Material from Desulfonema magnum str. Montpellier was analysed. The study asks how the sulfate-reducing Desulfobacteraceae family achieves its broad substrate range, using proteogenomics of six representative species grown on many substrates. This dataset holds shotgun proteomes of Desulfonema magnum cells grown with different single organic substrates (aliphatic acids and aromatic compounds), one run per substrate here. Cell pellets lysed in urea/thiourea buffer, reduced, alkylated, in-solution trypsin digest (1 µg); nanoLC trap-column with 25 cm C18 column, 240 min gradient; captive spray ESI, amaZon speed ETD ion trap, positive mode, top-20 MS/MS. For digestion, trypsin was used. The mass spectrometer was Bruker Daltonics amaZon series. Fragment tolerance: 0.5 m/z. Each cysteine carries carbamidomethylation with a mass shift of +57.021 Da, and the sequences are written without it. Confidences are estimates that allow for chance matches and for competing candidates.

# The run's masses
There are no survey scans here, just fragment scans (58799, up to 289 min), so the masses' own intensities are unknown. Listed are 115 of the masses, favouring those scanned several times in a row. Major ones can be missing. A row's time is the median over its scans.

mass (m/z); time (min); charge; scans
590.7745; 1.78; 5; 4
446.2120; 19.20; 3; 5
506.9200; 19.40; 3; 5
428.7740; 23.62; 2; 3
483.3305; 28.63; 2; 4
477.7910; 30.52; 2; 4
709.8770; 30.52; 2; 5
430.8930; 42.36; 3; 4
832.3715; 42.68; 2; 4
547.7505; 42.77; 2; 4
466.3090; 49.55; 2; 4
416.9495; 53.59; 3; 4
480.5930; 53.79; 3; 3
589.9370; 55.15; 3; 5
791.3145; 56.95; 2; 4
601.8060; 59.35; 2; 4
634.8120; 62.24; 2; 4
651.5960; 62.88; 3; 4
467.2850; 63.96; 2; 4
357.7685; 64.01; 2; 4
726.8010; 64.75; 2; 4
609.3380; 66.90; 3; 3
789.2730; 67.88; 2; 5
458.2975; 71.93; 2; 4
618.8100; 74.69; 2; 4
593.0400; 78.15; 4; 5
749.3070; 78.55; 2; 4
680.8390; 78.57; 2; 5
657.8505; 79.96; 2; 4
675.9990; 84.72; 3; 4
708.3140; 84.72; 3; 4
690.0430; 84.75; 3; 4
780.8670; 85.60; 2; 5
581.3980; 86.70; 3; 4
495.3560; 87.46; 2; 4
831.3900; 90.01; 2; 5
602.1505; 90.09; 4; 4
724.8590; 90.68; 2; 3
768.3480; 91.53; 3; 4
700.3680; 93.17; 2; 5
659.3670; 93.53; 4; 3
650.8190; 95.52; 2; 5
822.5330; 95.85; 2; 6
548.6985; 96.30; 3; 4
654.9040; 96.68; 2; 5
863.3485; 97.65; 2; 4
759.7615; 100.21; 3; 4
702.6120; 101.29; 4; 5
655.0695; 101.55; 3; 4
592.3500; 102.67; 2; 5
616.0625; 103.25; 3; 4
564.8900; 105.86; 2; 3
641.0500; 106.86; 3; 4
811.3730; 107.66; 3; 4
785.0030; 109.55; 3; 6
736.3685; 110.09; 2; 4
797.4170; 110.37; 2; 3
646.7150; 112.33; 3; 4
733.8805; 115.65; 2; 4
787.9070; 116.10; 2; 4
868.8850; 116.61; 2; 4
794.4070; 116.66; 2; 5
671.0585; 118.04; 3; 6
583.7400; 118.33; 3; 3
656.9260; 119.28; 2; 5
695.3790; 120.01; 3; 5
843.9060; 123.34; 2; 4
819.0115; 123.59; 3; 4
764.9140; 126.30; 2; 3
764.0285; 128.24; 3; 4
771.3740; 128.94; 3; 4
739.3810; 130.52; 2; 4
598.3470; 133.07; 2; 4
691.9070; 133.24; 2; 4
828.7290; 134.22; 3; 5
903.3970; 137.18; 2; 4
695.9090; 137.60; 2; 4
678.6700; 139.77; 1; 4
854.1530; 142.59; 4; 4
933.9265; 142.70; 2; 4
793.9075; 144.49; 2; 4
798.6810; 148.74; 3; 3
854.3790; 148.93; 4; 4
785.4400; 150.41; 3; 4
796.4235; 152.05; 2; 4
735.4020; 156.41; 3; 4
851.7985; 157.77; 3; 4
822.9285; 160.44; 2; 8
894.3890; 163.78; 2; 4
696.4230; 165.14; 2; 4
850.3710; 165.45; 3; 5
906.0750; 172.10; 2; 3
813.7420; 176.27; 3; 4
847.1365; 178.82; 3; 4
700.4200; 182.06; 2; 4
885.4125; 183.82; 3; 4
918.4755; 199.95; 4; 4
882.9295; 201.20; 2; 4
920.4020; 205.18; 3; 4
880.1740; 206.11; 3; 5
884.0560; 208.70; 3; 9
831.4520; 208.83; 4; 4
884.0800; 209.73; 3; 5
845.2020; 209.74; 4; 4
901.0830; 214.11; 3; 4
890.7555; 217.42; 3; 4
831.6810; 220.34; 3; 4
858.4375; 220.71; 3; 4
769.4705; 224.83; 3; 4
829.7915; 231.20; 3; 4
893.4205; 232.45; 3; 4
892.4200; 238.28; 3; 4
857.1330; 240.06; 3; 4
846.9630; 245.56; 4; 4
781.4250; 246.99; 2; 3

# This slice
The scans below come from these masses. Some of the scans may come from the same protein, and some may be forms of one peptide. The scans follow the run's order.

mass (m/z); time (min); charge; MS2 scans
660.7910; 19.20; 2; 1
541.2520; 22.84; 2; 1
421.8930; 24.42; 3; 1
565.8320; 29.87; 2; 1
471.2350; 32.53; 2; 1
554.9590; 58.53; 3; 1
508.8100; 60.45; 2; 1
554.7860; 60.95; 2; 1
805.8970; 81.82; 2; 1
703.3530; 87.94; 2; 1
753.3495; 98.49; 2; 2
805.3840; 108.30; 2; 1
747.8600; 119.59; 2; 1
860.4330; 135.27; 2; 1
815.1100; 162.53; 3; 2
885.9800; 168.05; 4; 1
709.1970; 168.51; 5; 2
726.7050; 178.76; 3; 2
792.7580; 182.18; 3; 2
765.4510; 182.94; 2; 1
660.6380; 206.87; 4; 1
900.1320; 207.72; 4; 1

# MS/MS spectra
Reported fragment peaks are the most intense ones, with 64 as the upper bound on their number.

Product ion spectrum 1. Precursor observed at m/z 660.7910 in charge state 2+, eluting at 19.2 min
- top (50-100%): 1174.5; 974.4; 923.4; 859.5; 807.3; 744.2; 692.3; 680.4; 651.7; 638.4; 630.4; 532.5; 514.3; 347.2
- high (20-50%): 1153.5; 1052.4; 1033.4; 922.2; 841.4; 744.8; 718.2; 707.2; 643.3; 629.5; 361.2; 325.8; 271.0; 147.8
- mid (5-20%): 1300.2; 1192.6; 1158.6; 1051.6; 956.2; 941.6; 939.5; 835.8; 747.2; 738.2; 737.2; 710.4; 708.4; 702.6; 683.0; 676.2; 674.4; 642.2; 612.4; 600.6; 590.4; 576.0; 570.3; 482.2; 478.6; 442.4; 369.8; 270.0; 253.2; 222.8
Assigned peaks: 253.2: b_2-NH3; 347.2: y_3; 514.3: b_4; 612.4: b_5-NH3; 651.7: parent-H2O(2+); 674.4: y_6-H2O; 692.3: y_6; 744.2: b_6; 807.3: y_7; 841.4: b_7-H2O; 859.5: b_7; 922.2: y_8; 974.4: b_8; 1174.5: b_10
Best hit: LREDDDDDAEK - high, 99%

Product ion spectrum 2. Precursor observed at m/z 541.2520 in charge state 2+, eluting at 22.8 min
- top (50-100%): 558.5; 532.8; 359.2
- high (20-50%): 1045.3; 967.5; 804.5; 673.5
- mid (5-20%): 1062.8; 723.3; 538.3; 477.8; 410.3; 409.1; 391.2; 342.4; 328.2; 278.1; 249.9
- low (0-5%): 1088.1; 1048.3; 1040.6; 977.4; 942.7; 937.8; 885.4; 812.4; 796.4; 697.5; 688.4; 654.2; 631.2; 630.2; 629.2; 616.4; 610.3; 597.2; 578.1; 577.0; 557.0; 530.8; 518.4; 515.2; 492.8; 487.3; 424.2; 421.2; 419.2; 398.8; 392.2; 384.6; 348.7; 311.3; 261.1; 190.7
Assigned peaks: 249.9: a_2; 261.1: b_2-NH3; 278.1: b_2; 359.2: y_3; 391.2: b_3-H2O; 409.1: b_3; 487.3: y_4; 538.3: b_4; 578.1: b_5-NH3; 673.5: y_6; 723.3: b_6; 804.5: y_7; 967.5: y_8
Best hit: NYMEGKPSR - high, 99%

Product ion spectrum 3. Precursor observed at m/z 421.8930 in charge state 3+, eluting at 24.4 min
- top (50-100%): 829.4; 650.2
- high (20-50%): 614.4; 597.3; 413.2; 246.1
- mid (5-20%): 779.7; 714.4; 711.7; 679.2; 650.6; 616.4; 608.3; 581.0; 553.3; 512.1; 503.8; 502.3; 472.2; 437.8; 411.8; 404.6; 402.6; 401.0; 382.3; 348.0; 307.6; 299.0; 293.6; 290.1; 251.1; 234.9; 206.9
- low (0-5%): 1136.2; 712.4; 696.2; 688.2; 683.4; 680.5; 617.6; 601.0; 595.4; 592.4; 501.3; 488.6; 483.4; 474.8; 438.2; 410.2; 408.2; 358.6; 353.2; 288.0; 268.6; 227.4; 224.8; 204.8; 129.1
Assigned peaks: 129.1: b_2(2+); 251.1: b_4(2+); 307.6: b_5(2+); 382.3: y_6(2+); 437.8: b_7(2+); 483.4: b_4-H2O; 501.3: b_4; 553.3: y_4; 614.4: b_5; 650.2: y_5
Best hit: KKEDLPYNTR - high, 98%

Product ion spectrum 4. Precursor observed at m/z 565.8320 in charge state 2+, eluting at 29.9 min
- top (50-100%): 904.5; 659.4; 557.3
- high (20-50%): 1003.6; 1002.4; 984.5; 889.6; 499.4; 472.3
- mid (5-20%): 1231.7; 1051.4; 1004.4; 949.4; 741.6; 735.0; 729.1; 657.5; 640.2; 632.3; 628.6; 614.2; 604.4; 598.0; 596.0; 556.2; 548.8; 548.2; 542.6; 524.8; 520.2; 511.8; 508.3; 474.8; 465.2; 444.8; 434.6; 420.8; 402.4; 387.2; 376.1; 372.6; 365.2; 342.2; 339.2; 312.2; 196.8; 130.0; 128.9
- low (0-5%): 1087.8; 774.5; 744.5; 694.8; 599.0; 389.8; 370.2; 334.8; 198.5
Assigned peaks: 130.0: y_1-NH3; 387.2: b_3; 402.4: y_3; 499.4: y_4; 557.3: parent-H2O(2+); 604.4: a_6; 614.2: b_6-H2O; 632.3: b_6; 657.5: y_6; 744.5: y_7; 904.5: y_8; 984.5: b_9
Best hit: LLCSSAPVRK - medium, 75%

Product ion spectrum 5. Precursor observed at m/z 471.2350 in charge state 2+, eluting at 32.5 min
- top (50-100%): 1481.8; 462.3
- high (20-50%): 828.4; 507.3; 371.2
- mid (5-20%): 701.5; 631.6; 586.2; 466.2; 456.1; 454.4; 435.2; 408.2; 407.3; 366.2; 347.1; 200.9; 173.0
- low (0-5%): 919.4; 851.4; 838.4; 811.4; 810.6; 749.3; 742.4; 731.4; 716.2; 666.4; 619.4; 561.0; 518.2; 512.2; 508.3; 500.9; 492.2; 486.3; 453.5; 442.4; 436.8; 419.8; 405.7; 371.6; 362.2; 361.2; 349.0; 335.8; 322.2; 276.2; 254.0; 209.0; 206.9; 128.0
Assigned peaks: 173.0: a_2; 200.9: b_2; 276.2: y_2; 335.8: y_5(2+); 347.1: y_3; 371.2: y_6(2+); 407.3: a_4; 435.2: b_4; 462.3: parent-H2O(2+); 507.3: y_4; 508.3: y_4 13C; 666.4: b_6; 749.3: b_7-H2O; 828.4: y_7
Best hit: LSAYCATR - high, 99%

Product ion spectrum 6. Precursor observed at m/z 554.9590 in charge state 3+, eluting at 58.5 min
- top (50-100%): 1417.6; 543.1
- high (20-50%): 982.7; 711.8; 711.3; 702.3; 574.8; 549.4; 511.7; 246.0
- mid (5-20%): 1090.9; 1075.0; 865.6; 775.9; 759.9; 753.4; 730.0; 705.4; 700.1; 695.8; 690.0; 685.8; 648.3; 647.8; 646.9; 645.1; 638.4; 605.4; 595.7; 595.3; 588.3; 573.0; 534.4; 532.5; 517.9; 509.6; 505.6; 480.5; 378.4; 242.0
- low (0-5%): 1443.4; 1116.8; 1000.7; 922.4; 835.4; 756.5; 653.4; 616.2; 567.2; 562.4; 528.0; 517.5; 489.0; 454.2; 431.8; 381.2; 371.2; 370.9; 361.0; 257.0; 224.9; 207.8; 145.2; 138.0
Assigned peaks: 224.9: b_2-NH3; 242.0: b_2; 246.0: y_2; 361.0: y_3; 370.9: b_3; 378.4: y_7-H2O(2+); 381.2: b_6(2+); 573.0: y_10(2+); 588.3: y_5; 595.3: b_10(2+); 645.1: y_6; 646.9: y_11(2+); 700.1: b_12-H2O(2+); 702.3: y_12-H2O(2+); 711.8: y_12(2+); 1417.6: b_12
Best hit: IQEFKDEQGNIDVK - high, 99%

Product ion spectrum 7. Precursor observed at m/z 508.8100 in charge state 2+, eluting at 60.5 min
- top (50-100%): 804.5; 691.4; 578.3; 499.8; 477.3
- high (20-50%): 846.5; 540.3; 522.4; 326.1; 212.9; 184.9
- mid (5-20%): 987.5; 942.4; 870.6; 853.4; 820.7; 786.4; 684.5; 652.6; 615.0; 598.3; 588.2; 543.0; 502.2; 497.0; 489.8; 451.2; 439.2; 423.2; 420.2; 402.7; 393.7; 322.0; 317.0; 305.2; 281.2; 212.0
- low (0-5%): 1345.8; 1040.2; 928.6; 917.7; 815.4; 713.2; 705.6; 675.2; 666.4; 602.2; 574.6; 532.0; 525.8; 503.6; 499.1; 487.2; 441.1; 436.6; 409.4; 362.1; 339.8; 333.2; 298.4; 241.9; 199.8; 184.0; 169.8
Assigned peaks: 298.4: a_3; 326.1: b_3; 333.2: y_3; 393.7: y_8-H2O(2+); 402.7: y_8(2+); 420.2: y_4; 439.2: b_4; 477.3: y_5; 499.8: parent-H2O(2+); 522.4: b_5-H2O; 540.3: b_5; 578.3: y_6; 666.4: b_7-H2O; 684.5: b_7; 691.4: y_7; 804.5: y_8; 870.6: b_9
Best hit: VLILTGSGEK - high, 99%

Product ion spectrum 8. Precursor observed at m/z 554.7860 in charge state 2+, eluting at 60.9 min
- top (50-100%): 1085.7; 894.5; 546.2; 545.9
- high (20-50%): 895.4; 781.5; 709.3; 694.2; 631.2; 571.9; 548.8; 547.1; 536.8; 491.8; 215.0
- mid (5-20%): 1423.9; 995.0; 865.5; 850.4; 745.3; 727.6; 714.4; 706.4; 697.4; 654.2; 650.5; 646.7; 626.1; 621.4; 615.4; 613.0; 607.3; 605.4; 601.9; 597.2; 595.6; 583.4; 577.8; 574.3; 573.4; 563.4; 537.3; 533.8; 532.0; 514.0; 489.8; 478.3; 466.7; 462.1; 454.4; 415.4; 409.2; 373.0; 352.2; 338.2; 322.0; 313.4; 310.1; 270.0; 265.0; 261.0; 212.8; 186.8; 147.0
Assigned peaks: 147.0: y_1; 215.0: b_2; 310.1: b_3-H2O; 478.3: y_4; 545.9: parent-H2O(2+); 607.3: y_5; 631.2: b_6; 694.2: y_6; 781.5: y_7; 894.5: y_8; 895.4: y_8 13C
Best hit: ITLSSEPYAK - fairly high, 95%

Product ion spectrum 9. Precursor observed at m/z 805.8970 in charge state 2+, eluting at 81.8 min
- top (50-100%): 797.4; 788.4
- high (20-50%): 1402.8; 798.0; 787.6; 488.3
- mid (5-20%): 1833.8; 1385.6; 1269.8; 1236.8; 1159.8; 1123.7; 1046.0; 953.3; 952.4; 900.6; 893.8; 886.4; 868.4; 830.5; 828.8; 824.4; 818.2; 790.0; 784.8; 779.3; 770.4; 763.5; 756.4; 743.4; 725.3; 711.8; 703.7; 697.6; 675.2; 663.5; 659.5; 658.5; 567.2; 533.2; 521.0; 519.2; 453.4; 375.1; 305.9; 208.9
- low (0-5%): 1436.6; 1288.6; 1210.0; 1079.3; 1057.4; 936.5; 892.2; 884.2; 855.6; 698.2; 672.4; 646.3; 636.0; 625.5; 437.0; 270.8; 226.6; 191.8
Assigned peaks: 208.9: b_2; 375.1: y_3; 453.4: b_4; 488.3: y_4; 567.2: b_5; 658.5: y_6; 725.3: b_7; 770.4: y_14(2+) or y_7-NH3; 787.6: y_7; 797.4: parent-H2O(2+); 824.4: b_8; 868.4: y_8-H2O; 886.4: y_8; 936.5: b_9-NH3; 953.3: b_9; 1123.7: b_11; 1236.8: b_12; 1269.8: y_12-H2O; 1385.6: y_13-NH3; 1402.8: y_13; 1436.6: b_14
Best hit: AHDENGTVEGIILSR - high, 99%

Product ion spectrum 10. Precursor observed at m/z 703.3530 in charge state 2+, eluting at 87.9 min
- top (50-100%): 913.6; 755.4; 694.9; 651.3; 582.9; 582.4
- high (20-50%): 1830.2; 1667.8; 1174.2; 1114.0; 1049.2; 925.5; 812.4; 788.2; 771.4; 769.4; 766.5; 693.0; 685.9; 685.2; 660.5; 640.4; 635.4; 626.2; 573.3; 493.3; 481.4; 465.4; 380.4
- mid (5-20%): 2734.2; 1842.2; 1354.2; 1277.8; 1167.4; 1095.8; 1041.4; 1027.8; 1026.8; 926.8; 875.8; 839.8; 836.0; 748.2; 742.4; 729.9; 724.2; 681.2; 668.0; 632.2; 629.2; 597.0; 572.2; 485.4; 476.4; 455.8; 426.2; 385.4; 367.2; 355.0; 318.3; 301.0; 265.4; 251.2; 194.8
Assigned peaks: 318.3: y_3; 380.4: b_3; 465.4: a_4; 481.4: y_4; 493.3: b_4; 573.3: y_10-H2O(2+); 582.4: y_10(2+); 640.4: b_5; 651.3: y_6; 755.4: b_6; 766.5: y_7; 812.4: b_7; 913.6: y_8; 925.5: b_8; 1026.8: y_9; 1027.8: y_9 13C
Best hit: LEHIFDGIYNGK - high, 99%

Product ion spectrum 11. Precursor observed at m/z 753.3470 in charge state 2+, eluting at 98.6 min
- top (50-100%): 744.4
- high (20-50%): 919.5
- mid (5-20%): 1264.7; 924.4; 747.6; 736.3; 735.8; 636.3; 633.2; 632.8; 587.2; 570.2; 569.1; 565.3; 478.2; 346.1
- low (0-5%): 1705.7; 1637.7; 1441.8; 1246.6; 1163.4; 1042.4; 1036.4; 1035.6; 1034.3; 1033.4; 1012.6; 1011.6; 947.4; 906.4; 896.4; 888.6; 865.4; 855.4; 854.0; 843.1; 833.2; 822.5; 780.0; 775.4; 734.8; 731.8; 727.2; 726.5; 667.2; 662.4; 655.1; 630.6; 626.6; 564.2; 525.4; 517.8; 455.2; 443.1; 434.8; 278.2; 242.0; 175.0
Assigned peaks: 455.2: b_4-NH3; 478.2: y_4; 517.8: y_9(2+); 565.3: y_5; 570.2: b_5-NH3; 587.2: b_5; 632.8: y_11(2+); 636.3: y_6; 744.4: parent-H2O(2+); 822.5: y_7; 919.5: y_8; 924.4: b_8-NH3; 1034.3: y_9; 1163.4: y_10; 1246.6: y_11-H2O
Best hit: QLTEDPWASAMEK - high, 99%

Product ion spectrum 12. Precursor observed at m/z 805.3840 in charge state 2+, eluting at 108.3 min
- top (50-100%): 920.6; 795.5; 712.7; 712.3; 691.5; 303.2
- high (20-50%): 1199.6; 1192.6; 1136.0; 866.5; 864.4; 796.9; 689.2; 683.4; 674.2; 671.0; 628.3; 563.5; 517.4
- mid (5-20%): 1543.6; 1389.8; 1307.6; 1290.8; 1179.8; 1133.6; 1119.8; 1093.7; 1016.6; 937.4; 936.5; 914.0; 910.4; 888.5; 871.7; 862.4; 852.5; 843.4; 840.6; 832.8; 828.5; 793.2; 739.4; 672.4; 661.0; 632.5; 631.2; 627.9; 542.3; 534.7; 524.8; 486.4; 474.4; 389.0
Assigned peaks: 303.2: y_2; 517.4: y_4; 542.3: b_5; 563.5: y_9(2+); 627.9: y_10(2+); 683.4: y_11-H2O(2+); 689.2: b_6; 852.5: b_7; 1093.7: b_9; 1192.6: b_10; 1307.6: b_11
Best hit: (-17.03)-QDEEGFYQIVDRK - high, 99%

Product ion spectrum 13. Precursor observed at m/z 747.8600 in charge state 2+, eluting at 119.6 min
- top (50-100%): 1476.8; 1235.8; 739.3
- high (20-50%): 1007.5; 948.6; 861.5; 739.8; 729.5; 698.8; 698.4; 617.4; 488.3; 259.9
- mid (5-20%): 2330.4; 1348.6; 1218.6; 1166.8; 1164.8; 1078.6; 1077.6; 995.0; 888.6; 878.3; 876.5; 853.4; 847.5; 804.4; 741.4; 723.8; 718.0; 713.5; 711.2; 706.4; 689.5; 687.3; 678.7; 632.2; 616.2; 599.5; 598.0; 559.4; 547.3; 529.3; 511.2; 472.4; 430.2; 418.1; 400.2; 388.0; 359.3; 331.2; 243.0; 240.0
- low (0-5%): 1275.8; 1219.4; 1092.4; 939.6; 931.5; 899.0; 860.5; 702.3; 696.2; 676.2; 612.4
Assigned peaks: 331.2: b_3; 359.3: y_3; 400.2: b_4-H2O; 418.1: b_4; 488.3: y_4; 529.3: b_5-H2O; 547.3: b_5; 599.5: y_5-H2O; 616.2: b_6-H2O; 617.4: y_5; 689.5: y_12-H2O(2+); 698.4: y_12(2+); 729.5: b_7-H2O; 739.3: parent-H2O(2+); 739.8: parent-NH3(2+); 860.5: b_8-H2O; 861.5: y_7; 878.3: b_8; 931.5: y_8-NH3; 948.6: y_8; 1007.5: b_9; 1077.6: y_9; 1218.6: y_11-NH3; 1235.8: y_11; 1348.6: b_12
Best hit: VCASESLMEEVLK - high, 99%

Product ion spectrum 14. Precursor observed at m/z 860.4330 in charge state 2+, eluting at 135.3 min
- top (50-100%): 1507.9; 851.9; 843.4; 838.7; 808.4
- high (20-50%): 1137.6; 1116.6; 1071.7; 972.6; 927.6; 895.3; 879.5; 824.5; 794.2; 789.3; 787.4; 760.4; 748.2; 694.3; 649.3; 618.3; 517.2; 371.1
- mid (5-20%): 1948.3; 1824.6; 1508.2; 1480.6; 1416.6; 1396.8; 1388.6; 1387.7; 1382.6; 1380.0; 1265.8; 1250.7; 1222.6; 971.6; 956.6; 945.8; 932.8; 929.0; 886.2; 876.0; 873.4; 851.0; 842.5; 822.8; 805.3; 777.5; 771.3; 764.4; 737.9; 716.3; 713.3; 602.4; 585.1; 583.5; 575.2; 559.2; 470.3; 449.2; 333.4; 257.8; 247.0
Assigned peaks: 333.4: y_3; 470.3: b_5; 517.2: y_5-H2O; 583.5: b_6; 649.3: y_6; 748.2: y_7; 851.9: parent-H2O(2+); 972.6: b_9; 1071.7: b_10; 1137.6: y_10; 1250.7: y_11; 1387.7: b_13; 1388.6: b_13 13C; 1507.9: y_14
Best hit: LVGAEIEFIVNDSDAK - fairly high, 90%

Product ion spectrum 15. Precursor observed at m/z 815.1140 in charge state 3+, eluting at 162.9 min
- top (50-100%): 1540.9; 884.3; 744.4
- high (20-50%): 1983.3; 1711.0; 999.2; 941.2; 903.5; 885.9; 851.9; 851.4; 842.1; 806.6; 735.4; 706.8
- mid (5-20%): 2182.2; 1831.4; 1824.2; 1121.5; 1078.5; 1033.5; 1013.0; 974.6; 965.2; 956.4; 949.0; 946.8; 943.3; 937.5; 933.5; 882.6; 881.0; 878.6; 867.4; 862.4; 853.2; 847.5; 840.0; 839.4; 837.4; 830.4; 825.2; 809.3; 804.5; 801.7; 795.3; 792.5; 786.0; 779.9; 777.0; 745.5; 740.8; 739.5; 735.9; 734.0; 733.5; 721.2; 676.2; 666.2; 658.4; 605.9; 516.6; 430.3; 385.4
Assigned peaks: 430.3: b_5-H2O; 658.4: b_7-H2O; 676.2: b_7; 733.5: b_8; 735.4: y_13(2+); 804.5: a_9; 806.6: y_15(2+); 809.3: parent-H2O(3+); 847.5: y_16-NH3(2+) or y_16-H2O(2+); 884.3: y_17(2+); 903.5: b_10; 941.2: y_18(2+); 943.3: b_20-H2O(2+); 956.4: b_11-H2O; 974.6: b_11; 1078.5: b_22(2+); 1121.5: b_12; 1540.9: y_14; 1711.0: y_16; 2182.2: y_21
Best hit: GGFSVDIGVAAFLPGSQADLRPIR - fairly high, 90%

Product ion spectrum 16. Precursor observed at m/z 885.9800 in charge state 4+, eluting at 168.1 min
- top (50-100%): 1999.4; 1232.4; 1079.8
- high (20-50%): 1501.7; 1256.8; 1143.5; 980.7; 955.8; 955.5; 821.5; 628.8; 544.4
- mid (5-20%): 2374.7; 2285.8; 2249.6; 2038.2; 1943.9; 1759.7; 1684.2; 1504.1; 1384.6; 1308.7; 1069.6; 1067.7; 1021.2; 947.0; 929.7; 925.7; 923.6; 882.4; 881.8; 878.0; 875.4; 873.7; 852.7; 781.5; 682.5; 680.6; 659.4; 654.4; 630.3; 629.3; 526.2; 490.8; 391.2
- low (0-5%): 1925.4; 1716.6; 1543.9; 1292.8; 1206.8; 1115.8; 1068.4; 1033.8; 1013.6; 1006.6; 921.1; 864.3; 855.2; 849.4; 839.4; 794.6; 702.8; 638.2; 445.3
Assigned peaks: 391.2: b_7(2+); 445.3: y_4; 490.8: b_10(2+); 544.4: y_5; 628.8: y_12(2+); 654.4: a_6; 659.4: y_6; 682.5: b_6; 781.5: b_7; 821.5: y_22(3+); 852.7: b_8; 873.7: y_24(3+); 881.8: parent-H2O(4+); 923.6: b_9; 929.7: b_18(2+); 955.8: y_17(2+); 980.7: b_10; 1079.8: b_11; 1143.5: b_21(2+); 1256.8: y_12; 1384.6: y_13; 1504.1: b_15; 2038.2: y_18
Best hit: RADILIVAAGVPDLVKPEWIKPGACVIDVGVNR - high, 99%

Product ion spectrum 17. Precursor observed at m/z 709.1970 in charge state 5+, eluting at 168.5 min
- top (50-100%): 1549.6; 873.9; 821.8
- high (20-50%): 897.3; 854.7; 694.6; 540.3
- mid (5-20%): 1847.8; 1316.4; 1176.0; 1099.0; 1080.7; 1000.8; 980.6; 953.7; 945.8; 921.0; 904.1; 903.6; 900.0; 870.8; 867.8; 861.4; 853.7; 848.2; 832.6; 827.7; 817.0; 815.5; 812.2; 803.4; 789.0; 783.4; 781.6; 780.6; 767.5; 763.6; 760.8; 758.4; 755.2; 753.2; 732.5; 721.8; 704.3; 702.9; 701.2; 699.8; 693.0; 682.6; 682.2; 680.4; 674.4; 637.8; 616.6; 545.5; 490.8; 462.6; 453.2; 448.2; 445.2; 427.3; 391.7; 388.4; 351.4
Assigned peaks: 388.4: y_3; 427.3: y_4-H2O or b_8(2+); 445.2: y_4; 462.6: b_9(2+); 490.8: b_10(2+); 540.3: b_11(2+); 680.4: y_18(3+); 682.6: b_6; 693.0: y_13(2+); 702.9: b_14(2+); 763.6: b_7-H2O; 781.6: b_7; 821.8: y_22(3+); 854.7: y_23(3+); 873.9: y_24(3+); 897.3: y_25(3+); 980.6: b_10
Best hit: RADILIVAAGVPDLVKPEWIKPGACVIDVGVNR with an M+1 precursor - medium, 80%; else RADILIVAAGVPDLVKPEWIKPGACVIDVGVN(+0.98)R - very low, 5%
Either deamidation, or the instrument picked a heavier isotope.

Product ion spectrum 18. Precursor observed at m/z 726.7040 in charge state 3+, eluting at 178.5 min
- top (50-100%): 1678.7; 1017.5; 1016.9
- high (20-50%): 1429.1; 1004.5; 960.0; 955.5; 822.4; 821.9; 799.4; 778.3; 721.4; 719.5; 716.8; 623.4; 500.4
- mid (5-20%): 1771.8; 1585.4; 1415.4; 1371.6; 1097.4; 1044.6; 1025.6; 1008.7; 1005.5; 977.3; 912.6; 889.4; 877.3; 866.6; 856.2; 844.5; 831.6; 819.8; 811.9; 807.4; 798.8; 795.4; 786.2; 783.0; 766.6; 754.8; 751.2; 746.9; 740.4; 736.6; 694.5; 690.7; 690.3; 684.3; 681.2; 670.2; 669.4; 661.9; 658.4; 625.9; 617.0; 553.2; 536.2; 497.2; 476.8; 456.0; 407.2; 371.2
Assigned peaks: 407.2: y_3; 476.8: y_8(2+); 500.4: b_5; 536.2: y_4; 623.4: y_5; 658.4: a_7; 661.9: y_12(2+); 669.4: b_14-H2O(2+); 690.3: y_13(2+); 694.5: y_6; 746.9: y_14(2+); 778.3: b_16(2+); 799.4: b_8; 811.9: y_15(2+); 821.9: b_17(2+); 856.2: b_9; 877.3: b_18-H2O(2+); 889.4: y_17(2+); 960.0: b_19(2+); 1004.5: y_19(2+); 1008.7: b_11-H2O; 1016.9: b_20(2+); 1097.4: b_12; 1678.7: y_16; 1771.8: b_18
Best hit: GIVMVGEIGGIAEEEASEFIK - high, 99%

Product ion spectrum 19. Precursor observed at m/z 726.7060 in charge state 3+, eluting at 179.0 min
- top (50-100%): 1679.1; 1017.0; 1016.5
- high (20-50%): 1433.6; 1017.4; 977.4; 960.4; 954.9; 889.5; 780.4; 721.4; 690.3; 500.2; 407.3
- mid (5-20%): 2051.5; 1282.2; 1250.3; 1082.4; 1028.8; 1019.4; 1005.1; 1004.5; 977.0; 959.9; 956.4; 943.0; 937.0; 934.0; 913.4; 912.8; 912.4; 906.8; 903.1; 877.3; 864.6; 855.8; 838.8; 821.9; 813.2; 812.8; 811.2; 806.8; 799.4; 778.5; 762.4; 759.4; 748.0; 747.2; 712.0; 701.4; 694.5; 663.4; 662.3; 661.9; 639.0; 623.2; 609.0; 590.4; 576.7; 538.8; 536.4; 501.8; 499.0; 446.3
Same precursor as scan 18. Recurring here: scan 18's y_5, y_6, y_12(2+), y_13(2+), y_14(2+), y_16, y_17(2+) and y_19(2+).
Assigned peaks: 407.3: y_3; 500.2: b_5; 536.4: y_4; 576.7: y_10(2+); 623.2: y_5; 661.9: y_12(2+); 690.3: y_13(2+); 694.5: y_6; 747.2: y_14(2+); 778.5: b_16(2+); 799.4: b_8; 811.2: y_15(2+); 812.8: b_17-H2O(2+); 821.9: b_17(2+); 877.3: b_18-H2O(2+); 889.5: y_17(2+); 954.9: y_18(2+); 960.4: b_19(2+); 1004.5: y_19(2+); 1017.0: b_20(2+); 1679.1: y_16
Best hit: GIVMVGEIGGIAEEEASEFIK - high, 99%

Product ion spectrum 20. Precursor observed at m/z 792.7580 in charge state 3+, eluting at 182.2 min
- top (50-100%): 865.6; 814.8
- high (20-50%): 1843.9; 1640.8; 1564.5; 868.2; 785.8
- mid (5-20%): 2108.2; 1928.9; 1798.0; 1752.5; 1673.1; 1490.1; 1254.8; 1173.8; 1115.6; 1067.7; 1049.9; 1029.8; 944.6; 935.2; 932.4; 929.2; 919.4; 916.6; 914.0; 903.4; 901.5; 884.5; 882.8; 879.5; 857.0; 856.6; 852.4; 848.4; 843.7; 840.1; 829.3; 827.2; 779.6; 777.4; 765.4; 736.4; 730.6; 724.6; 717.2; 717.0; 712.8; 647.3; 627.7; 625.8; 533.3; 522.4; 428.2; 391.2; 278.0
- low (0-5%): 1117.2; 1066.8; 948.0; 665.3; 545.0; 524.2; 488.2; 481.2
Assigned peaks: 278.0: y_2; 391.2: y_3; 522.4: y_4; 533.3: y_9(2+); 647.3: b_6; 717.0: y_14(2+); 736.4: y_6; 814.8: y_16(2+); 856.6: y_17-H2O(2+); 865.6: y_17(2+); 868.2: b_18-H2O(2+); 916.6: a_9; 919.4: b_19-H2O(2+) or b_19-NH3(2+); 944.6: b_9; 1049.9: b_21(2+); 1067.7: y_21(2+); 1254.8: b_13; 1640.8: b_17
Best hit: EIAGYITPVPGGVGPMTITMLMK - fairly high, 90%

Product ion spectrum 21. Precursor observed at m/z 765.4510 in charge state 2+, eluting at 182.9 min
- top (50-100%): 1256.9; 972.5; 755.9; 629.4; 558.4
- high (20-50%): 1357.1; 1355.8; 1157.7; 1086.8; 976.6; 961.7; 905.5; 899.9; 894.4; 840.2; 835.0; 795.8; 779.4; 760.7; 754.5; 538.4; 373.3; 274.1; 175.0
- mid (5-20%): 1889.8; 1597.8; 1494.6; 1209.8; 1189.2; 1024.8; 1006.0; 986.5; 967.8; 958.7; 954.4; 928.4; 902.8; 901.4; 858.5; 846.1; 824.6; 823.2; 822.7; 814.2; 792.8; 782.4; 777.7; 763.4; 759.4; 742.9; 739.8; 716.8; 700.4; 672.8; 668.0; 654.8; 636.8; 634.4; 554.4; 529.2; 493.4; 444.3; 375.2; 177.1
Assigned peaks: 175.0: y_1; 274.1: y_2; 373.3: y_3; 444.3: y_4; 554.4: b_5; 558.4: y_5; 629.4: y_6; 754.5: b_7; 759.4: y_7-NH3; 901.4: b_8; 905.5: y_8; 972.5: b_9; 976.6: y_9; 1157.7: b_11; 1256.9: b_12; 1355.8: b_13
Best hit: IVDLLAEFANAVVR - high, 99%

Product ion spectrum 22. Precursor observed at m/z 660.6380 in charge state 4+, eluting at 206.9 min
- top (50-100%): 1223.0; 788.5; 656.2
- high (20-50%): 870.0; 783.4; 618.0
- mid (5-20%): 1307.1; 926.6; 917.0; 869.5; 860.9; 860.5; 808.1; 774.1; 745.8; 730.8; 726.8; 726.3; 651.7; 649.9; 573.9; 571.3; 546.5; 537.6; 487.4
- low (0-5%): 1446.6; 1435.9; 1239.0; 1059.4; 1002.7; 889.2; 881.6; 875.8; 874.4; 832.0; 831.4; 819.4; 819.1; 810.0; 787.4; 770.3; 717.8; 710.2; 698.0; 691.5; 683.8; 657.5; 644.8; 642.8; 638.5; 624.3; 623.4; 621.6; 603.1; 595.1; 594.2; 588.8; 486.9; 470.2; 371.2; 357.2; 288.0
Assigned peaks: 537.6: y_10(2+); 618.0: b_18(3+); 623.4: b_12(2+); 649.9: b_13-H2O(2+) or y_19-H2O(3+); 656.2: parent-H2O(4+); 691.5: y_6; 698.0: y_13(2+); 726.8: y_14(2+) or y_21(3+); 783.4: y_15(2+); 787.4: b_7-NH3; 788.5: y_7; 819.4: b_16(2+); 860.9: b_17-H2O(2+); 870.0: b_17(2+); 874.4: b_8-NH3; 926.6: b_18(2+); 1002.7: y_9
Best hit: N(+0.98)PLHVLESAILGAHIATIPFNVLAK - medium, 75%; else NPLHVLESAILGAHIATIPFNVLAK with an M+1 precursor - very low, 15%
Either deamidation, or the instrument picked a heavier isotope.

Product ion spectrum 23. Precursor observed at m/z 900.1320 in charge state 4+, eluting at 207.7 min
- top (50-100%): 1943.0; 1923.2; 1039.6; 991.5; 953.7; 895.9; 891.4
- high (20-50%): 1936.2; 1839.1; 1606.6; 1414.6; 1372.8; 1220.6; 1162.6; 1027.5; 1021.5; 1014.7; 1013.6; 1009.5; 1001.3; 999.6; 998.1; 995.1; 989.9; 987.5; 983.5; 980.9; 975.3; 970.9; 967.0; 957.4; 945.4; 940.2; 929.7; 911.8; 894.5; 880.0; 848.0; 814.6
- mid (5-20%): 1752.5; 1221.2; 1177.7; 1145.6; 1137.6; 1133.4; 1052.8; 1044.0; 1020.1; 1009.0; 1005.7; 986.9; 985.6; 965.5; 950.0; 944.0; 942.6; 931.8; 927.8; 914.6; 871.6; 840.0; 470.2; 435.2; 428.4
Assigned peaks: no ion series assigned
Best hit: none found

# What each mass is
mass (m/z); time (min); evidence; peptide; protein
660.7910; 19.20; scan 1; LREDDDDDAEK; Small ribosomal subunit protein bS1 (A0A975BTX8)
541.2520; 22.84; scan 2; NYMEGKPSR; sucD2
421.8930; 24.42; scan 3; KKEDLPYNTR; purA
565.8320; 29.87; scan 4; LLCSSAPVRK (uncertain); AMP-dependent synthetase/ligase (A0A975BSC3), if the peptide is right
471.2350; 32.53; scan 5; LSAYCATR; Cyclic nucleotide-binding domain-containing protein (A0A975BL31)
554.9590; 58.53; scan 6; IQEFKDEQGNIDVK; Small ribosomal subunit protein bS1 (A0A975BTX8)
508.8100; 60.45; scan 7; VLILTGSGEK; crt
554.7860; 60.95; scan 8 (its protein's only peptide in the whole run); ITLSSEPYAK; Chaperone protein, DnaK-like (A0A975BHV4) (rests on one peptide)
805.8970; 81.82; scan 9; AHDENGTVEGIILSR; Small ribosomal subunit protein bS1 (A0A975BTX8)
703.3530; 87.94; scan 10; LEHIFDGIYNGK; Pyridoxal-phosphate dependent enzyme domain-containing protein (A0A975GMX3)
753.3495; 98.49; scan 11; QLTEDPWASAMEK; Small ribosomal subunit protein bS1 (A0A975BTX8)
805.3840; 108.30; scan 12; (-17.03)-QDEEGFYQIVDRK; AMP-dependent synthetase/ligase (A0A975BSC3)
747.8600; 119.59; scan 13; VCASESLMEEVLK; crt
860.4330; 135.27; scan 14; LVGAEIEFIVNDSDAK; AMP-dependent synthetase/ligase (A0A975BSC3)
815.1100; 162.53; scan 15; GGFSVDIGVAAFLPGSQADLRPIR; Small ribosomal subunit protein bS1 (A0A975BTX8)
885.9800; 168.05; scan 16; RADILIVAAGVPDLVKPEWIKPGACVIDVGVNR; folD
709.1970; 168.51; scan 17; RADILIVAAGVPDLVKPEWIKPGACVIDVGVNR with an M+1 precursor (uncertain); folD
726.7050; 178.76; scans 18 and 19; GIVMVGEIGGIAEEEASEFIK; sucD2
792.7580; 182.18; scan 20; EIAGYITPVPGGVGPMTITMLMK; folD
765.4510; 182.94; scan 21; IVDLLAEFANAVVR; purA
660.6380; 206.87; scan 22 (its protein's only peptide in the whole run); N(+0.98)PLHVLESAILGAHIATIPFNVLAK (uncertain); tal (rests on one peptide)
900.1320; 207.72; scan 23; unknown; -

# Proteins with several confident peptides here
- Scans 1, 6, 9, 11 and 15: 5 peptides of Small ribosomal subunit protein bS1 (dnm_076230, A0A975BTX8). These scans cover residues 94-107, 145-159, 162-185, 304-316 and 600-610 of its 610 residues.
- Scans 2, 18 and 19: 2 peptides of Succinate--CoA ligase [ADP-forming] subunit alpha (sucD2, A0A975GRA7). These scans cover residues 110-118 and 204-224 of its 290 residues.
- Scans 3 and 21: 2 peptides of Adenylosuccinate synthetase (purA, A0A975BJN6). These scans cover residues 19-32 and 386-395 of its 429 residues.
- Scans 7 and 13: 2 peptides of Short-chain-enoyl-CoA hydratase (crt, A0A975BIL2). These scans cover residues 51-60 and 182-194 of its 263 residues.
- Scans 12 and 14: 2 peptides of AMP-dependent synthetase/ligase (dnm_067740, A0A975BSC3). These scans cover residues 89-104 and 399-411 of its 517 residues. Scan 4 may belong here too.
- Scans 16, 17 and 20: 2 peptides of Bifunctional protein FolD (folD, A0A975GM66). These scans cover residues 208-240 and 267-289 of its 301 residues.